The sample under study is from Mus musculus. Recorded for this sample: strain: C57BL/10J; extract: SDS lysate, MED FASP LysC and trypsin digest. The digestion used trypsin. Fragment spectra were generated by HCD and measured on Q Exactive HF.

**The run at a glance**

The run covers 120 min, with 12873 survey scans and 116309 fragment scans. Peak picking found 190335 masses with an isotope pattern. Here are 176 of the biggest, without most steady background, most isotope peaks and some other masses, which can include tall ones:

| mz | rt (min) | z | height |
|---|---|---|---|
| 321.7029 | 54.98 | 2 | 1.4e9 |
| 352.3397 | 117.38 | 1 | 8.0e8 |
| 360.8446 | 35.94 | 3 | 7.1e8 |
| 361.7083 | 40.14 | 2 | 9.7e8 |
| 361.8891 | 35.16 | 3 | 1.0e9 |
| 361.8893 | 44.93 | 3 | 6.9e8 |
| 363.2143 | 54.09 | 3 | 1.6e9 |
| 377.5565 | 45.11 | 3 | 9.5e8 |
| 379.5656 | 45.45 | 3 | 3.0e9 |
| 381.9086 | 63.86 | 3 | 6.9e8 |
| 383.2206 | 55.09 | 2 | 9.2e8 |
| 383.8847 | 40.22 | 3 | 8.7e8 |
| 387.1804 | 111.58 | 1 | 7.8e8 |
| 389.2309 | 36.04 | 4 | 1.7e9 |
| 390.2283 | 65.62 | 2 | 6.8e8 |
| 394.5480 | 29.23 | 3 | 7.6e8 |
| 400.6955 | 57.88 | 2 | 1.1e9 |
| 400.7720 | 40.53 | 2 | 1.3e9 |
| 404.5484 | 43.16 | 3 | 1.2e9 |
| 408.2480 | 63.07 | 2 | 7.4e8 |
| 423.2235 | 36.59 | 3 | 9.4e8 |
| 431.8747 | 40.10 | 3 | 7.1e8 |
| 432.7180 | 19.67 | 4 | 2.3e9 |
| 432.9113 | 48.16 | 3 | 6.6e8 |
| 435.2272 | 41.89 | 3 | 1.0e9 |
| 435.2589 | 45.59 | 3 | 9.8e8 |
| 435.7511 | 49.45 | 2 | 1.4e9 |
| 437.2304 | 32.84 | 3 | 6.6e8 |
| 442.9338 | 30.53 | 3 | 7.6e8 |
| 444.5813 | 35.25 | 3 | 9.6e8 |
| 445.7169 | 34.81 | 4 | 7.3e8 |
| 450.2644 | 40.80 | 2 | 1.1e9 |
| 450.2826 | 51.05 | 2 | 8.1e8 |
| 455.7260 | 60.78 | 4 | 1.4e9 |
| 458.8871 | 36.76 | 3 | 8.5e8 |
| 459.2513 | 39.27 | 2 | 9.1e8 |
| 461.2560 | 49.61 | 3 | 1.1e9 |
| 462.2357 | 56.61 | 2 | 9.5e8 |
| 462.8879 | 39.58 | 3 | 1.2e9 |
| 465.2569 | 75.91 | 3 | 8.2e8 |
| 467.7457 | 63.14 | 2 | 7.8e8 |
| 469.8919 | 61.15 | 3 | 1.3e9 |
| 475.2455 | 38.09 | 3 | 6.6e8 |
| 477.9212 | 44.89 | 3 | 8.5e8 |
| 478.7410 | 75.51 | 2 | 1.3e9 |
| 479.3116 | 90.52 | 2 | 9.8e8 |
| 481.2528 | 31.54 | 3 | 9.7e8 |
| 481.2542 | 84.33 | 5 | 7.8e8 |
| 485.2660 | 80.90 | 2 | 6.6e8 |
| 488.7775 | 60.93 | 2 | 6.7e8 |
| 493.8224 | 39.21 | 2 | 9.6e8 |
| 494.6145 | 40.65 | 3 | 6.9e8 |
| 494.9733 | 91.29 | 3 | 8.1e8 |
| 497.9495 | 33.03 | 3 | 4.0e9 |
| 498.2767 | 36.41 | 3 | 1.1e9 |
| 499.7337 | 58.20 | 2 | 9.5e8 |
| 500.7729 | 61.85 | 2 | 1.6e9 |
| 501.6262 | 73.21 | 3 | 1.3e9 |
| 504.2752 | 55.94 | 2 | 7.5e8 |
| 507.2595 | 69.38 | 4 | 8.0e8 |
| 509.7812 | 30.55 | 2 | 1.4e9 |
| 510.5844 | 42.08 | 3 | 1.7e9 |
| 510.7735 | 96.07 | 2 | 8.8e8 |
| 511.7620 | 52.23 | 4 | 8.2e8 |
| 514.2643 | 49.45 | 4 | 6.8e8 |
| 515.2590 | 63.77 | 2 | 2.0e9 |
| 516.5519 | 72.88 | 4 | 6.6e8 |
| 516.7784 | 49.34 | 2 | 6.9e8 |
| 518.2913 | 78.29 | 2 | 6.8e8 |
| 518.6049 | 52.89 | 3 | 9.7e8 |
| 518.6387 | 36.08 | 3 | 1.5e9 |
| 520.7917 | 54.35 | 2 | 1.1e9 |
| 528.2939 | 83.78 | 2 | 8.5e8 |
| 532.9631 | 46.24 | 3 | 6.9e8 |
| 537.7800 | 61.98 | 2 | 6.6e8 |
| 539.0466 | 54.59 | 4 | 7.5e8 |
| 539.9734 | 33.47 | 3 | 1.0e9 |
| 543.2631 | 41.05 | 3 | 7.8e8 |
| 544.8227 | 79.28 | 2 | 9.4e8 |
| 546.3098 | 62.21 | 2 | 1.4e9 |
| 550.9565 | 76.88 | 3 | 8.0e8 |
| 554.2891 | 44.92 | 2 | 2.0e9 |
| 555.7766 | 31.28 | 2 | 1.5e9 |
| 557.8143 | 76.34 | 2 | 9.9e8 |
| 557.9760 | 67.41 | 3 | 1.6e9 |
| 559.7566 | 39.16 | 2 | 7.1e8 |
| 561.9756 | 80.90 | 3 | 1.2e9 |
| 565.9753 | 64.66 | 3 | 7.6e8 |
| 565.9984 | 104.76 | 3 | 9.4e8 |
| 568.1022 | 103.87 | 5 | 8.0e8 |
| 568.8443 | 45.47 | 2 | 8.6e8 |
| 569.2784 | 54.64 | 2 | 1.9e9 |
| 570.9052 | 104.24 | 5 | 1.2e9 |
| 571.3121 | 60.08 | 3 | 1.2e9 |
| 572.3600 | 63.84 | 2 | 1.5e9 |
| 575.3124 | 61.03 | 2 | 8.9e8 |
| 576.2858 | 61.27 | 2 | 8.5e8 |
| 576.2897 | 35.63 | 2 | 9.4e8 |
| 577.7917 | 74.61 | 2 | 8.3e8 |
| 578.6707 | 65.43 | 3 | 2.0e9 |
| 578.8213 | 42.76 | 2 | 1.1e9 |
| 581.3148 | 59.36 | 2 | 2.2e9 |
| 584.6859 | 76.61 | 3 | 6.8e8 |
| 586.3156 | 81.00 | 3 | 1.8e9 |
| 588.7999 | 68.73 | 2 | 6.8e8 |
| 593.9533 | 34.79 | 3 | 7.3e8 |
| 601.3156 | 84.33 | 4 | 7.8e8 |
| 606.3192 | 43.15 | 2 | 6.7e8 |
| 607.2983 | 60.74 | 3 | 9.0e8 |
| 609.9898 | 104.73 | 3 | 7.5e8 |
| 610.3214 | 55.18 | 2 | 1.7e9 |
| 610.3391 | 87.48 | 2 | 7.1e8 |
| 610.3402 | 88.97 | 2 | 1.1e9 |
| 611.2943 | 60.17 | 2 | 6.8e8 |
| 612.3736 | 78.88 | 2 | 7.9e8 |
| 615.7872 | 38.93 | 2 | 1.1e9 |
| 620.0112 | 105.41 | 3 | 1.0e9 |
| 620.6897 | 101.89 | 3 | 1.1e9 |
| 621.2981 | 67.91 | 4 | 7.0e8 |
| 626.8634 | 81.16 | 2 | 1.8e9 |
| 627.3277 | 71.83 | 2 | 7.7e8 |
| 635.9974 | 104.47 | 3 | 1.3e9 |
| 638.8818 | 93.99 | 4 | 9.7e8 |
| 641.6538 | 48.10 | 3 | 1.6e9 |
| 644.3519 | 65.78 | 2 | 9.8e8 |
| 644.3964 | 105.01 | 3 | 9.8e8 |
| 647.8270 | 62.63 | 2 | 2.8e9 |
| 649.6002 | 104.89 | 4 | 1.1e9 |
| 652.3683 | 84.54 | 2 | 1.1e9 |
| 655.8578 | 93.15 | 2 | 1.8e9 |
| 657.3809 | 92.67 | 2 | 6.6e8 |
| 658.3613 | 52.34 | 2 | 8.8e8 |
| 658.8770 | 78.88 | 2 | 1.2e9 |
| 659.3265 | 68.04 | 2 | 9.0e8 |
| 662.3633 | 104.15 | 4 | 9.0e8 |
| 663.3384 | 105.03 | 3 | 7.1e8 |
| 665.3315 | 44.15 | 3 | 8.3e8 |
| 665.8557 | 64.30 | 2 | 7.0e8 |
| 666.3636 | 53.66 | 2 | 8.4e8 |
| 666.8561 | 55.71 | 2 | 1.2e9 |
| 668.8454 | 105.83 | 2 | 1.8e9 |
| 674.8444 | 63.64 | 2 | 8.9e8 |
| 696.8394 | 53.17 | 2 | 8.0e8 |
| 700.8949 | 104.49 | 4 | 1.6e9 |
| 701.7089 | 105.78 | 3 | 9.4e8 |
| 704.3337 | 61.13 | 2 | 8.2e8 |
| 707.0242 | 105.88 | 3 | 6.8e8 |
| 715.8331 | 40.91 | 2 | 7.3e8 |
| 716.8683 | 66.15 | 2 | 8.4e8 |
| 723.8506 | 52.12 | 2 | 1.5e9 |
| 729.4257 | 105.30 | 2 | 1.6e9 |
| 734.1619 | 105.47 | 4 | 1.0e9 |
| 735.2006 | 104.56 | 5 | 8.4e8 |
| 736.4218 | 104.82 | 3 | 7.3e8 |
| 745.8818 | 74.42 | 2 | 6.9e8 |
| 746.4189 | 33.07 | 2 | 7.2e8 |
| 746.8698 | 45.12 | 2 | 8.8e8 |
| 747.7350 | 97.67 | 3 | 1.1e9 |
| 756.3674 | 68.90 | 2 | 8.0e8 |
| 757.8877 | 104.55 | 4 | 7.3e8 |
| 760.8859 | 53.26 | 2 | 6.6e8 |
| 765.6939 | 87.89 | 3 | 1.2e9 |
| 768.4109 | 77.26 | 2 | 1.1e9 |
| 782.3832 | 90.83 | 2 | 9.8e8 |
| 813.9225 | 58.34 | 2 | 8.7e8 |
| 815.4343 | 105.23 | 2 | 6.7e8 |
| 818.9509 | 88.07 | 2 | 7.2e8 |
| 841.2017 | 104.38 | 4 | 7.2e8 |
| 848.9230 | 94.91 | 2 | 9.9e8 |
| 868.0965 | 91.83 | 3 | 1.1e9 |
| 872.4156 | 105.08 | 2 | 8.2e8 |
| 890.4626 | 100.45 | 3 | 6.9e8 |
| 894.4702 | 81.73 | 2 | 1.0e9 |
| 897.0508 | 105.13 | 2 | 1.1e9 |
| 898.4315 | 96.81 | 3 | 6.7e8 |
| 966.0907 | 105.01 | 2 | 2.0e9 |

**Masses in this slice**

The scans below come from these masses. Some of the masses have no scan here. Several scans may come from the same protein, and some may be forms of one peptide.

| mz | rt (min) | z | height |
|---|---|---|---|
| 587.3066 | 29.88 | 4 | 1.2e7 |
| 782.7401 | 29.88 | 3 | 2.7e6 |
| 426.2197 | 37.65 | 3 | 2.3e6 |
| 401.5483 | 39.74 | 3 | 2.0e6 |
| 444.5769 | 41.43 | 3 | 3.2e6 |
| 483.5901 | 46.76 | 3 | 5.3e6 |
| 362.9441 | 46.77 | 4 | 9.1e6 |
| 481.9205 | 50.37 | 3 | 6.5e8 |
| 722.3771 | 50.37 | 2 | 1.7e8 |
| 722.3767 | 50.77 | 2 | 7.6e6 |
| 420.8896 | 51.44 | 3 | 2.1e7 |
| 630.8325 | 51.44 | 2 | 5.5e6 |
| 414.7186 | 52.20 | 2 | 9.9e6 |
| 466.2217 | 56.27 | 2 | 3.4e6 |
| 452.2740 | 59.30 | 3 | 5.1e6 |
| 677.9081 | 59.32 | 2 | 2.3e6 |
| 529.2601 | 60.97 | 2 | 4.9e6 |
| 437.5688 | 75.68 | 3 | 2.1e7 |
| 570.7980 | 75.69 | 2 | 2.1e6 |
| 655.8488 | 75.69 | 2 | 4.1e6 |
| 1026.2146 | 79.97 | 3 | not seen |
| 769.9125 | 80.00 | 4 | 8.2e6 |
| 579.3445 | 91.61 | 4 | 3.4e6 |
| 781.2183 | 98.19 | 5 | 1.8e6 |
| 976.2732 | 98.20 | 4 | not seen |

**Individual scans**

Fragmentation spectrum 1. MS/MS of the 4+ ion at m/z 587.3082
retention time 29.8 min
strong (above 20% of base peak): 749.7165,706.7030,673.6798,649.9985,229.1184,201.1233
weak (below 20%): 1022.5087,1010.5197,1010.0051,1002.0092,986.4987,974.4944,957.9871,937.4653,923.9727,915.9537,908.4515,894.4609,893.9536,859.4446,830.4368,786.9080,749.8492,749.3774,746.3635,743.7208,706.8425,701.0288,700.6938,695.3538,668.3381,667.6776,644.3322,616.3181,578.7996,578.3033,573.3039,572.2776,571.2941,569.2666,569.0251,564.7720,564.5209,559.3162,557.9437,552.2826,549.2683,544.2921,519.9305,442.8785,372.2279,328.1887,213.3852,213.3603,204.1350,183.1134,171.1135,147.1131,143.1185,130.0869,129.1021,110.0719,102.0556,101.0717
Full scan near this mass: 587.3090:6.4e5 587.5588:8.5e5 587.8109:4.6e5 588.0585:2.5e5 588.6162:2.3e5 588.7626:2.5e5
Proposed peptide: VEVATEETVRAQRTSTQQQGK, 0.90
Source protein: Erythrocyte membrane protein band 4.1 like 1 (Epb41l1, E9PV14)
Ion assignments:
- 101.07: Q immonium
- 102.06: E immonium
- 129.10: y1-H2O
- 130.09: y1-NH3
- 143.12: VA-CO internal
- 147.11: y1
- 171.11: VA internal
- 201.12: a2
- 204.14: y2
- 229.12: b2
- 328.19: b3
- 573.30: y15^3
- 616.32: y16^3
- 650.00: y17^3
- 673.68: y18^3
- 706.70: y19^3
- 749.72: y20^3
- 859.44: y15^2
- 923.97: y16^2
- 974.49: y17^2

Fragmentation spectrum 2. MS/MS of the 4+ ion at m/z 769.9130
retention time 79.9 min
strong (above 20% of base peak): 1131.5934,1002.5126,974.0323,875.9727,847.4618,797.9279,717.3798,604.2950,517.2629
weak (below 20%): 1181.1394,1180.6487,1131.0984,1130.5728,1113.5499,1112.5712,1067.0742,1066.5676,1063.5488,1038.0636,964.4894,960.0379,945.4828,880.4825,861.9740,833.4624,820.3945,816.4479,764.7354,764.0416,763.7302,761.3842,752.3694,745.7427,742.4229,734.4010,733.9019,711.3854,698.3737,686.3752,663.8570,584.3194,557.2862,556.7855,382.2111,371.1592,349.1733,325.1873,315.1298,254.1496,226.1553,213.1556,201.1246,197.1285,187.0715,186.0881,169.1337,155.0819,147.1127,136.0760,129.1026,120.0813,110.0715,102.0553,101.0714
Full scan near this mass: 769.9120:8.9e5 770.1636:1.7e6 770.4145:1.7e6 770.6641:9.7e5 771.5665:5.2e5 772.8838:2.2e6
Proposed peptide: GLERPQTWGRLTAAGVGPVQGEVLSPASDK, 0.90
Source protein: Erythrocyte membrane protein band 4.1 like 1 (Epb41l1, E9PV14)
Ion assignments:
- 101.07: Q immonium
- 102.06: E immonium
- 129.10: y1-H2O
- 147.11: y1
- 155.08: GP internal
- 169.13: PV-CO internal
- 186.09: QG internal
- 187.07: GE internal
- 197.13: PV internal
- 201.12: LS internal
- 254.15: VGP internal
- 315.13: QGE internal
- 325.19: PVQ internal
- 349.17: y3
- 371.16: PASD internal
- 382.21: GPVQ internal
- 517.26: y5
- 556.79: y11-H2O^2
- 557.29: y11-H2O^2 13C
- 584.32: b17^3
- 604.30: y6
- 663.86: y13^2
- 698.37: b12^2
- 711.39: b21^3
- 717.38: y7
- 733.90: b13^2
- 734.40: b13^2 13C
- 797.93: b15^2
- 816.45: y8
- 847.46: b16^2
- 875.97: b17^2
- 945.48: y9
- 974.03: b19^2
- 1002.51: y10
- 1038.06: b20^2
- 1066.57: b21^2
- 1067.07: b21^2 13C
- 1112.57: y11-H2O
- 1113.55: y11-NH3
- 1130.57: y11
- 1131.10: b22^2
- 1131.59: b22^2 13C

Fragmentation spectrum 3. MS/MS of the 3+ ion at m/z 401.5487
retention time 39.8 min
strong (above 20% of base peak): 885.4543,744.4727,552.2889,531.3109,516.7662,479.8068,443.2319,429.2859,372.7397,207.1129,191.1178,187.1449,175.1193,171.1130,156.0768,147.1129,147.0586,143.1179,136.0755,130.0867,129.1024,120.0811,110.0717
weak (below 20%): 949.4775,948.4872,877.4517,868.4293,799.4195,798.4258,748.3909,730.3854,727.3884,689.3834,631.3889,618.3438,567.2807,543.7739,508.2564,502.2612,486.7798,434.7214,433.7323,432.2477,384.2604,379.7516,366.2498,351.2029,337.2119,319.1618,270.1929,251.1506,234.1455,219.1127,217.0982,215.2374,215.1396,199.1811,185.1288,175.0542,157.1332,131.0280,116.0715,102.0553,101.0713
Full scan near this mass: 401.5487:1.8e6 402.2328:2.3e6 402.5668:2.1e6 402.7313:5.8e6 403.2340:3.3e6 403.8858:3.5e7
Proposed peptide: VAFSAIRSTNH, 0.99
Source protein: Cerebellin-1 (Cbln1, Q9R171)
Ion assignments:
- 110.07: H immonium
- 120.08: F immonium
- 143.12: a2
- 156.08: y1
- 157.13: AI-CO internal
- 171.11: b2
- 185.13: AI internal
- 191.12: AF-CO internal
- 219.11: AF internal
- 270.19: IR internal
- 434.72: y8-NH3^2
- 443.23: y8^2
- 508.26: y9-NH3^2
- 516.77: y9^2
- 543.77: y10-NH3^2
- 552.29: y10^2
- 727.39: y6
- 798.43: y7
- 868.43: y8-NH3
- 885.45: y8

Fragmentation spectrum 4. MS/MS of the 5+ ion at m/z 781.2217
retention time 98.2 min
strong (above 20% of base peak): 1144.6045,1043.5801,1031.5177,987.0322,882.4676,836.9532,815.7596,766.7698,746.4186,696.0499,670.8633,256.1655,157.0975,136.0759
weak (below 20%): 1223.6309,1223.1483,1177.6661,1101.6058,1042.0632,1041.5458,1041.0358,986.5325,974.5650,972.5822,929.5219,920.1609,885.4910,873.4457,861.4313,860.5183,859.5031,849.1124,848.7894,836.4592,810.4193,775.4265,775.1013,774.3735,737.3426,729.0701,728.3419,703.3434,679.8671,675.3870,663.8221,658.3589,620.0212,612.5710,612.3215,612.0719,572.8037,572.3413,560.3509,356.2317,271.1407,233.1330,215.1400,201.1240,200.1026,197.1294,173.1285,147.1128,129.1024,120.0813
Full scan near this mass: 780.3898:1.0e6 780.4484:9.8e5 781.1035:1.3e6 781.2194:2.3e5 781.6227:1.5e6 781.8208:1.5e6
Proposed peptide: VYTRPEDLGLLTVPATQREESGSSLTEILADGRLSK, 0.90
Source protein: Erythrocyte membrane protein band 4.1 like 1 (Epb41l1, E9PV14)
Ion assignments:
- 129.10: y1-H2O
- 136.08: Y immonium
- 147.11: y1
- 173.13: TV-CO internal
- 197.13: VP internal
- 201.12: TV internal
- 215.14: LT internal
- 560.35: y5
- 572.80: b10^2
- 658.36: y6-NH3
- 670.86: b12-H2O^2
- 675.39: y6
- 679.87: b12^2
- 746.42: y7
- 815.76: y23^3
- 848.79: y24^3
- 859.50: y8
- 873.45: y17-NH3^2
- 882.47: y25^3
- 920.16: y26^3
- 972.58: y9
- 1031.52: b9
- 1144.60: b10
- 1223.15: y23^2
- 1223.63: b34^3

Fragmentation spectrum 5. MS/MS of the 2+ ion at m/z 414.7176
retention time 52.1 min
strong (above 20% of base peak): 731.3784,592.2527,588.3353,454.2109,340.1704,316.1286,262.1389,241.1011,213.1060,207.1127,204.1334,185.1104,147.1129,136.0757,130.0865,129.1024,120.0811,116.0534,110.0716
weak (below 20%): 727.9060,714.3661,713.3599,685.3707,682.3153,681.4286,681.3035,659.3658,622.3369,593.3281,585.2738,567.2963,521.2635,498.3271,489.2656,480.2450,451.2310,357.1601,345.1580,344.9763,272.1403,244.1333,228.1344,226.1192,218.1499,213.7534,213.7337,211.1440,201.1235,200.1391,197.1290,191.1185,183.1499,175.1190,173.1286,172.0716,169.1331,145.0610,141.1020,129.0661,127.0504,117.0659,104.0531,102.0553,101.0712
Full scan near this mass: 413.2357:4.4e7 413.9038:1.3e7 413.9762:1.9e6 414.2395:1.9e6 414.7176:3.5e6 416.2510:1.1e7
Proposed peptide: not identified

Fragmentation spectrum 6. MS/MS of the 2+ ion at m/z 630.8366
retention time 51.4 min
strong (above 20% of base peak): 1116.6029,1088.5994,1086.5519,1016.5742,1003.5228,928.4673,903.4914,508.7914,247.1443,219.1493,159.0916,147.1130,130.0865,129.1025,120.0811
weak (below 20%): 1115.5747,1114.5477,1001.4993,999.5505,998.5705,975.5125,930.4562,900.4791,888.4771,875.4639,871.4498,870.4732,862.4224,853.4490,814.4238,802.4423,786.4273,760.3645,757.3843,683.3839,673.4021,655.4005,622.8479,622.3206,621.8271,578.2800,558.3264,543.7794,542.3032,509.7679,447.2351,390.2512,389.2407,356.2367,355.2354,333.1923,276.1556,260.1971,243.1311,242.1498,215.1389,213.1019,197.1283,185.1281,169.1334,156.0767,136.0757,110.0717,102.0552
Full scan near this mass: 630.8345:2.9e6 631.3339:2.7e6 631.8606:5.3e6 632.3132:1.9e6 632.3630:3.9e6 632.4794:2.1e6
Proposed peptide: LERGNLMGGWK, 0.90
Source protein: Cerebellin-1 (Cbln1, Q9R171) (or a close relative)
Ion assignments:
- 102.06: E immonium
- 129.10: y1-H2O
- 130.09: y1-NH3
- 147.11: y1
- 159.09: W immonium
- 215.14: a2
- 243.13: b2
- 333.19: y2
- 447.24: y4
- 509.77: y9^2
- 578.28: y5
- 621.83: prec-H2O^2
- 622.32: prec-NH3^2
- 683.38: b6
- 786.43: a7
- 814.42: b7
- 862.42: y8
- 871.45: b8
- 928.47: b9
- 1001.50: y9-NH3
- 1086.55: a10
- 1114.55: b10

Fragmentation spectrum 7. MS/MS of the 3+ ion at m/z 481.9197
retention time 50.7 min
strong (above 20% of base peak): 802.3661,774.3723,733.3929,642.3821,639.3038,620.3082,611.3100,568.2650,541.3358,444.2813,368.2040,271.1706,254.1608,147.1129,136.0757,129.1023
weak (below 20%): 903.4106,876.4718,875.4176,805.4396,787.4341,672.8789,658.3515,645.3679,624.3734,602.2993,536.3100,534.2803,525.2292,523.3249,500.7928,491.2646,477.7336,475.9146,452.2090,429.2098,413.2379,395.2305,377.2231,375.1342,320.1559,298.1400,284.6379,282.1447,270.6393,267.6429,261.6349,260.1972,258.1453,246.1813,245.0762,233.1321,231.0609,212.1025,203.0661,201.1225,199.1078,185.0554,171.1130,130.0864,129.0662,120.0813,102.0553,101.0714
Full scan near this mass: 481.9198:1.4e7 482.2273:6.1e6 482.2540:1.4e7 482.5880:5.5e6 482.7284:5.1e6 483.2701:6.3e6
Proposed peptide: RPNPCAYTPPSLK, 0.99
Source protein: Protein phosphatase 1 regulatory subunit 1B (Ppp1r1b, Q60829)
Ion assignments:
- 129.10: y1-H2O
- 130.09: y1-NH3
- 136.08: Y immonium
- 147.11: y1
- 171.11: TP-CO internal
- 199.11: TP internal
- 201.12: SL internal
- 212.10: PN internal
- 233.13: b4^2
- 254.16: b2
- 260.20: y2
- 271.17: y5^2
- 282.14: PPS internal
- 284.64: b5^2
- 320.16: b6^2
- 368.20: b3
- 395.23: PPSL internal
- 444.28: y4
- 452.21: b8^2
- 475.91: prec-H2O^3
- 523.32: y5-H2O
- 541.34: y5
- 568.27: b5
- 611.31: a6
- 624.37: y6-H2O
- 639.30: b6
- 642.38: y6
- 774.37: a7
- 787.43: y7-H2O
- 802.37: b7
- 805.44: y7
- 875.42: a8
- 903.41: b8

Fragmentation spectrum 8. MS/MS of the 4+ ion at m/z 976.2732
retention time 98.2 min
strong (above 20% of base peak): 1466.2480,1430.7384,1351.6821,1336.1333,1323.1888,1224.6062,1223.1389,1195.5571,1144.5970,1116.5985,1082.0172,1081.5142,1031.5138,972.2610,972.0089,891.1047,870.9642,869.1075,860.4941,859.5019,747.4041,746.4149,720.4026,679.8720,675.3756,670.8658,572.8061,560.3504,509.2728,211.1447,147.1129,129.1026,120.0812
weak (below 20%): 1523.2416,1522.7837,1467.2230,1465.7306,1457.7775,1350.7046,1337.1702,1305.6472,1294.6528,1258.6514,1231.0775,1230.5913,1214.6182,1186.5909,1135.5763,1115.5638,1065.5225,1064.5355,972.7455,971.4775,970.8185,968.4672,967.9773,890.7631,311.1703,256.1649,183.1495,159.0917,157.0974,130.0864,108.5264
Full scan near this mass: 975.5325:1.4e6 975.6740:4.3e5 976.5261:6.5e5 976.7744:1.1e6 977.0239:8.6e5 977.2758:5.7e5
The same neutral mass as scan 4, in a different charge state and at about the same time. Recurring here: scan 4's b10^2, b12^2, y1, y5, y6, y7, y8 and y23^2.
Proposed peptide: VYTRPEDLGLLTVPATQREESGSSLTEILADGRLSK, 0.90
Source protein: Erythrocyte membrane protein band 4.1 like 1 (Epb41l1, E9PV14)
Ion assignments:
- 129.10: y1-H2O
- 130.09: y1-NH3
- 147.11: y1
- 560.35: y5
- 572.81: b10^2
- 670.87: b12-H2O^2
- 675.38: y6
- 679.87: b12^2
- 720.40: b13-H2O^2
- 746.41: y7
- 859.50: y8
- 972.01: prec-NH3^4
- 972.26: prec-NH3^4 13C
- 1031.51: b9
- 1116.60: a10
- 1144.60: b10
- 1214.62: y23-NH3^2
- 1223.14: y23^2
- 1323.19: y25^2
- 1350.70: b25^2
- 1457.78: b13
- 1465.73: b27^2

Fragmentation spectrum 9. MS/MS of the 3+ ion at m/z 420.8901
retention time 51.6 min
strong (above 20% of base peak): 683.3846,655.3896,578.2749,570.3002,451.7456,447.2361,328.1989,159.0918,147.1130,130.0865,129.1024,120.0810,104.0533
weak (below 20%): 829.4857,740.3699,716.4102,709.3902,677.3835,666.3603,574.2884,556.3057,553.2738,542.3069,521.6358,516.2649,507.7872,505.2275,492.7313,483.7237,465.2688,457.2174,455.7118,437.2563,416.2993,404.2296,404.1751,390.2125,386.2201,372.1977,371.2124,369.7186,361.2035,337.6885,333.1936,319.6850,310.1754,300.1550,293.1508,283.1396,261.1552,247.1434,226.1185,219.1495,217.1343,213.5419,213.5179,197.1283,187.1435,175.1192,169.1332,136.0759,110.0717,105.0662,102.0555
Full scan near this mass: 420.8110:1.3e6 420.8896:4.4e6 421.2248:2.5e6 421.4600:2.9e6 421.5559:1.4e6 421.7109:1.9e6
The same neutral mass as scan 6, in a different charge state and at about the same time. The peaks in common include that scan's b6, y1, y2, y4 and y5.
Proposed peptide: LERGNLMGGWK, 0.99
Source protein: Cerebellin-1 (Cbln1, Q9R171) (or a close relative)
Ion assignments:
- 102.06: E immonium
- 104.05: M immonium
- 129.10: y1-H2O
- 130.09: y1-NH3
- 147.11: y1
- 159.09: W immonium
- 333.19: y2
- 390.21: y3
- 447.24: y4
- 457.22: ERGN internal
- 542.31: a5
- 553.27: b5-NH3
- 570.30: b5
- 574.29: y10^2
- 578.27: y5
- 655.39: a6
- 666.36: b6-NH3
- 683.38: b6

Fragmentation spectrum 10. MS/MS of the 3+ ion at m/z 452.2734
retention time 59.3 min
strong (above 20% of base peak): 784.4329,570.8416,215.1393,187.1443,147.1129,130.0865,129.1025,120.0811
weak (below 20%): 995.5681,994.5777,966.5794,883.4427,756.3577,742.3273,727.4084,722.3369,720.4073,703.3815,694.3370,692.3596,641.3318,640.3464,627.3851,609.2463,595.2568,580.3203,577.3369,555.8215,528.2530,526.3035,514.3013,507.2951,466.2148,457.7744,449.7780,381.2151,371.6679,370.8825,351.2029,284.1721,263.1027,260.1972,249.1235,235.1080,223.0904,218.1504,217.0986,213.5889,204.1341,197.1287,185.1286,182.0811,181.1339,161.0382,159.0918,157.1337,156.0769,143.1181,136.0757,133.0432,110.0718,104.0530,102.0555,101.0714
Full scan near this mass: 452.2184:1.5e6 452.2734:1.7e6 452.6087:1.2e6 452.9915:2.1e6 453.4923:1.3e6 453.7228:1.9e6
Proposed peptide: TILEARSGLGPIK, 0.99
Source protein: Zinc finger protein 385A (Znf385a, Q8VD12)
Ion assignments:
- 102.06: E immonium
- 129.10: y1-H2O
- 130.09: y1-NH3
- 147.11: y1
- 187.14: a2
- 197.13: b2-H2O
- 215.14: b2
- 260.20: y2
- 449.78: y9^2
- 514.30: y10^2
- 570.84: y11^2
- 627.39: y12^2

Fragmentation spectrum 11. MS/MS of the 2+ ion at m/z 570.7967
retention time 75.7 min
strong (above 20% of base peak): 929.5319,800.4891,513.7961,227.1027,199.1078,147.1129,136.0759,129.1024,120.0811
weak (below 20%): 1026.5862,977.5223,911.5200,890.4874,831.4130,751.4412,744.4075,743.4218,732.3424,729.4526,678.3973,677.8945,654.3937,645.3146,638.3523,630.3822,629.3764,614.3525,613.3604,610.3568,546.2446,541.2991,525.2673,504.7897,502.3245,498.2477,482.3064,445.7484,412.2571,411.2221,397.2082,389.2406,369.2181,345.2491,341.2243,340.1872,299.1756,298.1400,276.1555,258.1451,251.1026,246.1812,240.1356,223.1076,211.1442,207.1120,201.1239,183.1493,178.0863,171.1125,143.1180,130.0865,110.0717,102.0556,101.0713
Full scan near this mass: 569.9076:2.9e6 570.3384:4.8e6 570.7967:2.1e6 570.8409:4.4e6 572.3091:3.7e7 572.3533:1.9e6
Proposed peptide: YSFNFHVVK, 0.99
Source protein: Cerebellin-1 (Cbln1, Q9R171)
Ion assignments:
- 110.07: H immonium
- 120.08: F immonium
- 129.10: y1-H2O
- 130.09: y1-NH3
- 136.08: Y immonium
- 147.11: y1
- 223.11: a2
- 246.18: y2
- 251.10: b2
- 345.25: y3
- 445.75: y7^2
- 482.31: y4
- 498.25: NFHV internal
- 546.24: FNFH internal
- 629.38: y5
- 743.42: y6
- 890.49: y7
- 977.52: y8

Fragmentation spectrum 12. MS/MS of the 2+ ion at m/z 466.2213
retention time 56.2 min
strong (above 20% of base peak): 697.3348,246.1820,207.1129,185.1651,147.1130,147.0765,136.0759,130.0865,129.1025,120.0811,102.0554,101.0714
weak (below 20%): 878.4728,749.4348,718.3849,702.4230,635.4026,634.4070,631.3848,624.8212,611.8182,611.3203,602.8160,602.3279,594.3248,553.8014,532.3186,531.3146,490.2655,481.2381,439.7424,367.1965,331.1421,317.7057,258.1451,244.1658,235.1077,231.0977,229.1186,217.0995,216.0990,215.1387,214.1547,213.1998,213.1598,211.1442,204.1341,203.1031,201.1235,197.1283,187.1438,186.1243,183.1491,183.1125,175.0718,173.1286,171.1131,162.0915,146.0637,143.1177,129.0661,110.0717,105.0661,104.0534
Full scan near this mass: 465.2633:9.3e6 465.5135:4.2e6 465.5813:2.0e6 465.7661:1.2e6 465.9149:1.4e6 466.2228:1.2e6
Proposed peptide: SFCLNYGK, 0.99
Source protein: Erythrocyte membrane protein band 4.1 like 1 (Epb41l1, E9PV14)
Ion assignments:
- 120.08: F immonium
- 129.10: y1-H2O
- 130.09: y1-NH3
- 136.08: Y immonium
- 147.11: y1
- 186.12: y2-H2O
- 204.13: y2
- 207.11: a2
- 217.10: b2-H2O
- 235.11: b2
- 331.14: CLN internal
- 367.20: y3
- 481.24: y4
- 594.32: y5
- 697.33: y6

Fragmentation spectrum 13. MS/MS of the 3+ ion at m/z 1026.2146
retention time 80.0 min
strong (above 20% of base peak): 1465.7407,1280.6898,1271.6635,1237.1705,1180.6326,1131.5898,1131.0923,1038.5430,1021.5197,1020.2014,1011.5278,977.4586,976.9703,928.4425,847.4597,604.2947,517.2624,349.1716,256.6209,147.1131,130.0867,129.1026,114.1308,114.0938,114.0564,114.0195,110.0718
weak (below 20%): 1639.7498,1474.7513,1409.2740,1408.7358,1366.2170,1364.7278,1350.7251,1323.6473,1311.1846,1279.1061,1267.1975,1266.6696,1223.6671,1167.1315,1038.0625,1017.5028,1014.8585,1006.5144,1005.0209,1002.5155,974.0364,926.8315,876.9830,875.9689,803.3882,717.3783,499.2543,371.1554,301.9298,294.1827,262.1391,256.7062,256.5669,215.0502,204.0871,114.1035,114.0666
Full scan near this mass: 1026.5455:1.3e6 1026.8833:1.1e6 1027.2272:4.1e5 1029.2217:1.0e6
Same neutral mass as scan 2, in a different charge state and at about the same time. Recurring here: that scan's b20^2, b22^2, y1, y3, y5, y6, y7 and y10.
Proposed peptide: GLERPQTWGRLTAAGVGPVQGEVLSPASDK, 0.90
Source protein: Erythrocyte membrane protein band 4.1 like 1 (Epb41l1, E9PV14)
Ion assignments:
- 129.10: y1-H2O
- 130.09: y1-NH3
- 147.11: y1
- 262.14: y2
- 349.17: y3
- 371.16: PASD internal
- 499.25: y5-H2O
- 517.26: y5
- 604.29: y6
- 717.38: y7
- 847.46: b16^2
- 875.97: b17^2
- 974.04: b19^2
- 1002.52: y10
- 1020.20: prec-H2O^3
- 1038.06: b20^2
- 1131.09: b22^2
- 1131.59: b22^2 13C
- 1180.63: b23^2
- 1237.17: b24^2
- 1271.66: b25-H2O^2
- 1280.69: b25^2
- 1311.18: y26^2
- 1364.73: b27^2

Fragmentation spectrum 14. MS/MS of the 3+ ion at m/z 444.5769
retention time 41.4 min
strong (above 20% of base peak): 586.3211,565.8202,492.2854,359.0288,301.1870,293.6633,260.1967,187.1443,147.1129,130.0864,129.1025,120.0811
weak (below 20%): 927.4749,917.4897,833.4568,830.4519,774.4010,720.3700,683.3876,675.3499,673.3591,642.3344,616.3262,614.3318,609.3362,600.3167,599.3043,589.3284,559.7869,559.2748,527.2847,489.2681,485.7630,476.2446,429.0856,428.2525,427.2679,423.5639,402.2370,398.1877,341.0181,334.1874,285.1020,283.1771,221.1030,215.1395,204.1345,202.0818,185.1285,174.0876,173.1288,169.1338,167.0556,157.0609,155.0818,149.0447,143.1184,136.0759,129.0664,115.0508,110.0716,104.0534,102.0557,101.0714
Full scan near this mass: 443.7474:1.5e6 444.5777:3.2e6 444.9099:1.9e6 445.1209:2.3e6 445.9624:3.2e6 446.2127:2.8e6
Proposed peptide: NSFGRLAPSTPGK, 0.99
Source protein: Erythrocyte membrane protein band 4.1 like 1 (Epb41l1, E9PV14)
Ion assignments:
- 120.08: F immonium
- 129.10: y1-H2O
- 130.09: y1-NH3
- 147.11: y1
- 174.09: a2
- 202.08: b2
- 204.13: y2
- 283.18: y3-H2O
- 293.66: y6^2
- 301.19: y3
- 402.24: y4
- 489.27: y5
- 492.29: y10^2
- 565.82: y11^2
- 586.32: y6
- 609.34: y12^2

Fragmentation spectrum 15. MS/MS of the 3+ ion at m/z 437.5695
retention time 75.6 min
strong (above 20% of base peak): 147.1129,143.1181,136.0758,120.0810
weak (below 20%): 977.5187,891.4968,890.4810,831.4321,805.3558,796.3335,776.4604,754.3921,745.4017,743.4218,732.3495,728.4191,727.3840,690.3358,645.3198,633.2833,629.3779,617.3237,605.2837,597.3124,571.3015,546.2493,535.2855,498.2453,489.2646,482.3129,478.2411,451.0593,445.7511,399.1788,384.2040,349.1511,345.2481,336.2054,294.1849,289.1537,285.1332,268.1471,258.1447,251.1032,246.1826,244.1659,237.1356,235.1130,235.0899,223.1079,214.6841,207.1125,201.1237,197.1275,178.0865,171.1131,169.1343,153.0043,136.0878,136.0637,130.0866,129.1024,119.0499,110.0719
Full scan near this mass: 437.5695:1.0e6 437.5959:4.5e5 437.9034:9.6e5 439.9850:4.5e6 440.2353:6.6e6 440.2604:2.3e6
Compared with scan 11, this peptide measures about 170.11 Da heavier. The two peak together, so the shorter may have broken off the longer in the ion source. Recurring here: scan 11's y2, y3, y4, y5, y6, y7, y7^2 and y8.
Proposed peptide: GIYSFNFHVVK, 0.99
Source protein: Cerebellin-1 (Cbln1, Q9R171)
Ion assignments:
- 110.07: H immonium
- 120.08: F immonium
- 129.10: y1-H2O
- 130.09: y1-NH3
- 136.08: Y immonium
- 143.12: a2
- 147.11: y1
- 171.11: b2
- 223.11: YS-CO internal
- 237.14: HV internal
- 246.18: y2
- 251.10: YS internal
- 285.13: FH internal
- 336.21: HVV internal
- 345.25: y3
- 349.15: SFN internal
- 384.20: FHV internal
- 399.18: NFH internal
- 445.75: y7^2
- 482.31: y4
- 489.26: y8^2
- 498.25: NFHV internal
- 546.25: FNFH internal
- 629.38: y5
- 743.42: y6
- 890.48: y7
- 977.52: y8

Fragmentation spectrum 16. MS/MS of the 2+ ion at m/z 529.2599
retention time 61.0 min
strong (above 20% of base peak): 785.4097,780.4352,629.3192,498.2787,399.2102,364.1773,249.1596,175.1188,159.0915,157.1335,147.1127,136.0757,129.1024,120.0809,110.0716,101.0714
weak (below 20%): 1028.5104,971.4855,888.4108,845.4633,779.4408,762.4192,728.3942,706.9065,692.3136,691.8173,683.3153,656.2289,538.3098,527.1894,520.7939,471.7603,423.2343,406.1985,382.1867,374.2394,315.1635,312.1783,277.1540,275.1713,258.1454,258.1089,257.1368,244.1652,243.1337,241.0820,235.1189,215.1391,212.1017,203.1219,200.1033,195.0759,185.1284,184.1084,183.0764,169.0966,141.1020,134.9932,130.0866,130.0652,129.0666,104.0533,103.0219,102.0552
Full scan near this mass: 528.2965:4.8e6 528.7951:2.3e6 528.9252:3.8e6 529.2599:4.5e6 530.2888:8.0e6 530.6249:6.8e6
Proposed peptide: unidentified

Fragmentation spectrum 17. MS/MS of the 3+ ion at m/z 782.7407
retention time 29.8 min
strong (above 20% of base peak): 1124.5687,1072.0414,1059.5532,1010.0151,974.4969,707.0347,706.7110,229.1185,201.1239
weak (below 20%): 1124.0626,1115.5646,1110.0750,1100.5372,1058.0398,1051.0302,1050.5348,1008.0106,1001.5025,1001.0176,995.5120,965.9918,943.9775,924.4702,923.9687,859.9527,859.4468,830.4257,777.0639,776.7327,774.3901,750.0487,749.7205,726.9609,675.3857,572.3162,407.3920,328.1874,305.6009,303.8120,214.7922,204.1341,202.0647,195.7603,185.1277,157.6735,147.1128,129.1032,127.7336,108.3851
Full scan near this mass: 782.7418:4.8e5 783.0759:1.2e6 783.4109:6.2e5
The same neutral mass as scan 1, at another charge and at about the same time. The peaks in common include that scan's b2, b3, y1, y2, y15^2, y16^2, y17^2 and y20^3.
Proposed peptide: VEVATEETVRAQRTSTQQQGK, 0.99
Source protein: Erythrocyte membrane protein band 4.1 like 1 (Epb41l1, E9PV14)
Ion assignments:
- 129.10: y1-H2O
- 147.11: y1
- 201.12: a2
- 204.13: y2
- 229.12: b2
- 328.19: b3
- 749.72: y20^3
- 750.05: y20^3 13C
- 776.73: prec-H2O^3
- 777.06: prec-NH3^3
- 859.45: y15^2
- 859.95: y15^2 13C
- 923.97: y16^2
- 924.47: y16^2 13C
- 943.98: b17^2
- 965.99: y17-NH3^2
- 974.50: y17^2
- 1001.02: y18-H2O^2
- 1001.50: y18-NH3^2
- 1008.01: b18^2
- 1010.02: y18^2
- 1050.53: y19-H2O^2
- 1051.03: y19-NH3^2
- 1059.55: y19^2
- 1072.04: b19^2
- 1100.54: b20^2
- 1115.56: y20-NH3^2
- 1124.06: y20^2
- 1124.57: y20^2 13C

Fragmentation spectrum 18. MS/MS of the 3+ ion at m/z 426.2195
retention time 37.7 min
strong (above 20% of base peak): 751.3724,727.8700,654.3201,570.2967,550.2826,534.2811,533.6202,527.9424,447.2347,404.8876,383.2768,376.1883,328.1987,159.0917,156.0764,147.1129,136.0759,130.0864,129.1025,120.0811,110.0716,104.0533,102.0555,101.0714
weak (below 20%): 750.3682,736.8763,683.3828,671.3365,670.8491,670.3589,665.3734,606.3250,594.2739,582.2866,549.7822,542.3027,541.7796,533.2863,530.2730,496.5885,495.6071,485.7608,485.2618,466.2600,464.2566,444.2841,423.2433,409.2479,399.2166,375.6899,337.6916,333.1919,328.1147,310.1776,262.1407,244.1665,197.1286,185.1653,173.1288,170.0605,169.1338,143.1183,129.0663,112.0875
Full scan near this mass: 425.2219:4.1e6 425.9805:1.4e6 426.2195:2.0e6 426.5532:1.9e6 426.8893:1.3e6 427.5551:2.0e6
Compared with scan 6, the neutral mass is about 15.98 Da heavier. Recurring here: that scan's b6, y1, y2 and y4.
Proposed peptide: LERGNLM[+15.9949]GGWK, 0.98
Source protein: Cerebellin-1 (Cbln1, Q9R171) (or a close relative)
Ion assignments:
- 102.06: E immonium
- 104.05: M immonium
- 112.09: R-NH3 immonium
- 129.10: y1-H2O
- 130.09: y1-NH3
- 147.11: y1
- 159.09: W immonium
- 333.19: y2
- 404.89: prec-CH4SO^3
- 447.23: y4
- 530.27: y5-CH4SO
- 542.30: a5
- 550.28: y10-CH4SO^2
- 570.30: b5
- 582.29: y10^2
- 594.27: y5
- 665.37: b6-H2O
- 683.38: b6

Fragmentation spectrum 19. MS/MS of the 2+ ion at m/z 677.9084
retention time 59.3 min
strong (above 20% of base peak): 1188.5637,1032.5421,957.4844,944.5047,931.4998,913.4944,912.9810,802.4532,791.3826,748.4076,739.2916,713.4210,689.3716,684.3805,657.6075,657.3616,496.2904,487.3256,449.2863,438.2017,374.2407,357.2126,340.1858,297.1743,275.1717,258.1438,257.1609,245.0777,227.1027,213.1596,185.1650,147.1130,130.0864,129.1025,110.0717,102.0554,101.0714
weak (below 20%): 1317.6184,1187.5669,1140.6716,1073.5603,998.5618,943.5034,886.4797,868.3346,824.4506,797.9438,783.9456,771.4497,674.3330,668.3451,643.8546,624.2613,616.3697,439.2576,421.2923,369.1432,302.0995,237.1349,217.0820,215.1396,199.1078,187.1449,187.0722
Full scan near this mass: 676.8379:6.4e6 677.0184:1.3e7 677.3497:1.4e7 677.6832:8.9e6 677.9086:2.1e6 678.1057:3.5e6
Proposed peptide: TILEARSGLGPIK, 0.85 or anything else, 0.15
Source protein: Zinc finger protein 385A (Znf385a, Q8VD12)
Ion assignments:
- 102.06: E immonium
- 129.10: y1-H2O
- 130.09: y1-NH3
- 147.11: y1
- 187.14: a2
- 215.14: b2
- 439.26: b4-H2O
- 998.56: b10
- 1140.67: y11
Further peaks fit a co-eluting peptide: VLVHPPQDGEDEPELVQK [z=3] - b2 213.16, y2 275.17, y3 374.24, b4 449.29, y4 487.33, y5 616.37, y6 713.42, b7 771.45, b8 886.48, b9 943.50, y8 957.48, b11 1187.57

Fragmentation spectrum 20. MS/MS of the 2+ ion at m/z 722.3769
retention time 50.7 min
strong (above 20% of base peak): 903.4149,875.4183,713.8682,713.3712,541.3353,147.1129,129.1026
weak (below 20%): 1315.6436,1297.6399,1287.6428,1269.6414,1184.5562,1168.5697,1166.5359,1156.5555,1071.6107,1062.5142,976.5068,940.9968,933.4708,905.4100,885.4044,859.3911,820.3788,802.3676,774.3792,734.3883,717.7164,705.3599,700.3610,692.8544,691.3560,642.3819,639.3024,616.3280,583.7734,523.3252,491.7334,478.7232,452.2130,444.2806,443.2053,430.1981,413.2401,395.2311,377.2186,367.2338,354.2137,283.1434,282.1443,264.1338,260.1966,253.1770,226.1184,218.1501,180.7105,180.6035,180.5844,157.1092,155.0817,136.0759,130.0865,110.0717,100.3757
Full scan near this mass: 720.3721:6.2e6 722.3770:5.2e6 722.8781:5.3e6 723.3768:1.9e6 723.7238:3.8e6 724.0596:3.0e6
Same neutral mass as scan 7, in a different charge state and at about the same time. The peaks in common include scan 7's b7, b8, b8^2, y1, y2, y4, y5 and y6.
Proposed peptide: RPNPCAYTPPSLK, 0.99
Source protein: Protein phosphatase 1 regulatory subunit 1B (Ppp1r1b, Q60829)
Ion assignments:
- 129.10: y1-H2O
- 130.09: y1-NH3
- 136.08: Y immonium
- 147.11: y1
- 260.20: y2
- 264.13: PPS-H2O internal
- 282.14: PPS internal
- 395.23: PPSL internal
- 443.21: b8-H2O^2
- 444.28: y4
- 452.21: b8^2
- 491.73: b9-H2O^2
- 523.33: y5-H2O
- 541.34: y5
- 583.77: b11-H2O^2
- 639.30: b6
- 642.38: y6
- 713.37: prec-H2O^2
- 713.87: prec-NH3^2
- 802.37: b7
- 875.42: a8
- 885.40: b8-H2O
- 903.41: b8
- 1156.56: a11
- 1166.54: b11-H2O
- 1184.56: b11
- 1269.64: y12-H2O
- 1287.64: y12
- 1297.64: b12

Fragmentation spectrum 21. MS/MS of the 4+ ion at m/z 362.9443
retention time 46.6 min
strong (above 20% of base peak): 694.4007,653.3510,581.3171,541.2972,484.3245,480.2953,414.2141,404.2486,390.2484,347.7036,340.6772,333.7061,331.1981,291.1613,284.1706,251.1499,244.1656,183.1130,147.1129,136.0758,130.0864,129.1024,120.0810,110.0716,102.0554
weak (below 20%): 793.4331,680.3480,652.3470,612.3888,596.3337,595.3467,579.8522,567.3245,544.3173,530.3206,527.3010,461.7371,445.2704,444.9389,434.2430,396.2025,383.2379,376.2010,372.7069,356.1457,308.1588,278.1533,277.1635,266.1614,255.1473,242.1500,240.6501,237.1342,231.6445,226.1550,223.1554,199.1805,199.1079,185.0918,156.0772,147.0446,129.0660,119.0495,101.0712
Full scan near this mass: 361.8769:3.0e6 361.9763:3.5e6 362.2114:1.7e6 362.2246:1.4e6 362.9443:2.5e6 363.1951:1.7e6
Proposed peptide: YIHLPEESPVHK, 0.99
Source protein: Erythrocyte membrane protein band 4.1 like 1 (Epb41l1, E9PV14)
Ion assignments:
- 102.06: E immonium
- 110.07: H immonium
- 129.10: y1-H2O
- 130.09: y1-NH3
- 136.08: Y immonium
- 147.11: y1
- 240.65: y4^2
- 255.15: b4-H2O^2
- 266.16: y2-H2O
- 284.17: y2
- 308.16: y8^3
- 356.15: PEE internal
- 383.24: y3
- 396.20: b3-H2O
- 414.21: b3
- 461.74: y8^2
- 480.30: y4
- 527.30: b4
- 567.32: y5

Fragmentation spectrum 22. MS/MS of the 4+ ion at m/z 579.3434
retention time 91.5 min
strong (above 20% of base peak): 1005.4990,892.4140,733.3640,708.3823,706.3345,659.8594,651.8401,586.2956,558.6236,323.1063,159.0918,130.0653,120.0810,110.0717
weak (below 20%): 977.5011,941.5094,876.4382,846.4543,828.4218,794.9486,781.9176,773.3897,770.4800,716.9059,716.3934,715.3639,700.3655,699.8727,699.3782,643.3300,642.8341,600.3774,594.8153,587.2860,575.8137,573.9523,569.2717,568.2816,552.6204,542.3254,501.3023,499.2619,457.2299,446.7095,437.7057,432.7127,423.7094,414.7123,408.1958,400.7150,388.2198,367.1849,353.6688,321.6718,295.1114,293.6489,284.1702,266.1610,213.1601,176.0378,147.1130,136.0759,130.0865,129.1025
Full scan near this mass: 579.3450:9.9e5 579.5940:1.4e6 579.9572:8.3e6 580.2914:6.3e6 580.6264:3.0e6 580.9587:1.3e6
Proposed peptide: KPRVVPEGTEGPALLGLVLPSGK, 0.90
Source protein: Erythrocyte membrane protein band 4.1 like 1 (Epb41l1, E9PV14)
Ion assignments:
- 129.10: y1-H2O
- 130.09: y1-NH3
- 147.11: y1
- 388.22: y4
- 501.30: y5
- 575.81: b11^2
- 600.38: y6
- 659.86: b13^2
- 716.39: b14^2
- 770.48: y8

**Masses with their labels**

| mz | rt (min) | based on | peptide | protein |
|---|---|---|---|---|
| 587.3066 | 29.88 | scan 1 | VEVATEETVRAQRTSTQQQGK | Epb41l1 |
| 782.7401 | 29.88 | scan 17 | VEVATEETVRAQRTSTQQQGK | Epb41l1 |
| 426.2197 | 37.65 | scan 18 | LERGNLM[+15.9949]GGWK | Cbln1 (or a close relative) |
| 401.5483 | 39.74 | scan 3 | VAFSAIRSTNH | Cbln1 |
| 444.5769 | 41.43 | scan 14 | NSFGRLAPSTPGK | Epb41l1 |
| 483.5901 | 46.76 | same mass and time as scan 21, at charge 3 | YIHLPEESPVHK | Epb41l1 |
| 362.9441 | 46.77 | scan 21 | YIHLPEESPVHK | Epb41l1 |
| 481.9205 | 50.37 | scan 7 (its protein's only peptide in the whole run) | RPNPCAYTPPSLK | Ppp1r1b (rests on one peptide) |
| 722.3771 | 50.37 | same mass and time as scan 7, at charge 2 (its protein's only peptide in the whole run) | RPNPCAYTPPSLK | Ppp1r1b (rests on one peptide) |
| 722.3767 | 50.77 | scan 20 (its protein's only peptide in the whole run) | RPNPCAYTPPSLK | Ppp1r1b (rests on one peptide) |
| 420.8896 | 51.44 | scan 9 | LERGNLMGGWK | Cbln1 (or a close relative) |
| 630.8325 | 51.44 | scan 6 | LERGNLMGGWK | Cbln1 (or a close relative) |
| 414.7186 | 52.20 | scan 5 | unassigned | - |
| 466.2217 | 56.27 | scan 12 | SFCLNYGK | Epb41l1 |
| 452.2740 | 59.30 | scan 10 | TILEARSGLGPIK | Znf385a |
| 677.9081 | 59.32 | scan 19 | TILEARSGLGPIK | Znf385a |
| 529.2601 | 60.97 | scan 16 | unassigned | - |
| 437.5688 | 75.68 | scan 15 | GIYSFNFHVVK | Cbln1 |
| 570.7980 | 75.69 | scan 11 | YSFNFHVVK | Cbln1 |
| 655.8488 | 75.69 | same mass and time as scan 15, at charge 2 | GIYSFNFHVVK | Cbln1 |
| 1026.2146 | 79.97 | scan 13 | GLERPQTWGRLTAAGVGPVQGEVLSPASDK | Epb41l1 |
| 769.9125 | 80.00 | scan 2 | GLERPQTWGRLTAAGVGPVQGEVLSPASDK | Epb41l1 |
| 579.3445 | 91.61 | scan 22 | KPRVVPEGTEGPALLGLVLPSGK | Epb41l1 |
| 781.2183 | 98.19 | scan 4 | VYTRPEDLGLLTVPATQREESGSSLTEILADGRLSK | Epb41l1 |
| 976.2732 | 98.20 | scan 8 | VYTRPEDLGLLTVPATQREESGSSLTEILADGRLSK | Epb41l1 |

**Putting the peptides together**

- Scans 1, 2, 4, 8, 12, 13, 14, 17, 21 and 22: 7 peptides of Erythrocyte membrane protein band 4.1 like 1 (Epb41l1, E9PV14). These scans cover residues 566-601, 611-631, 689-718, 749-756, 1016-1027, 1042-1064 and 1208-1220 of its 1556 residues.
- Scans 3, 6, 9, 11, 15 and 18: 4 peptides of Cerebellin-1 (Cbln1, Q9R171). These scans cover residues 62-72, 110-120 and 171-181 of its 193 residues. 1 of the peptides could also come from a close relative.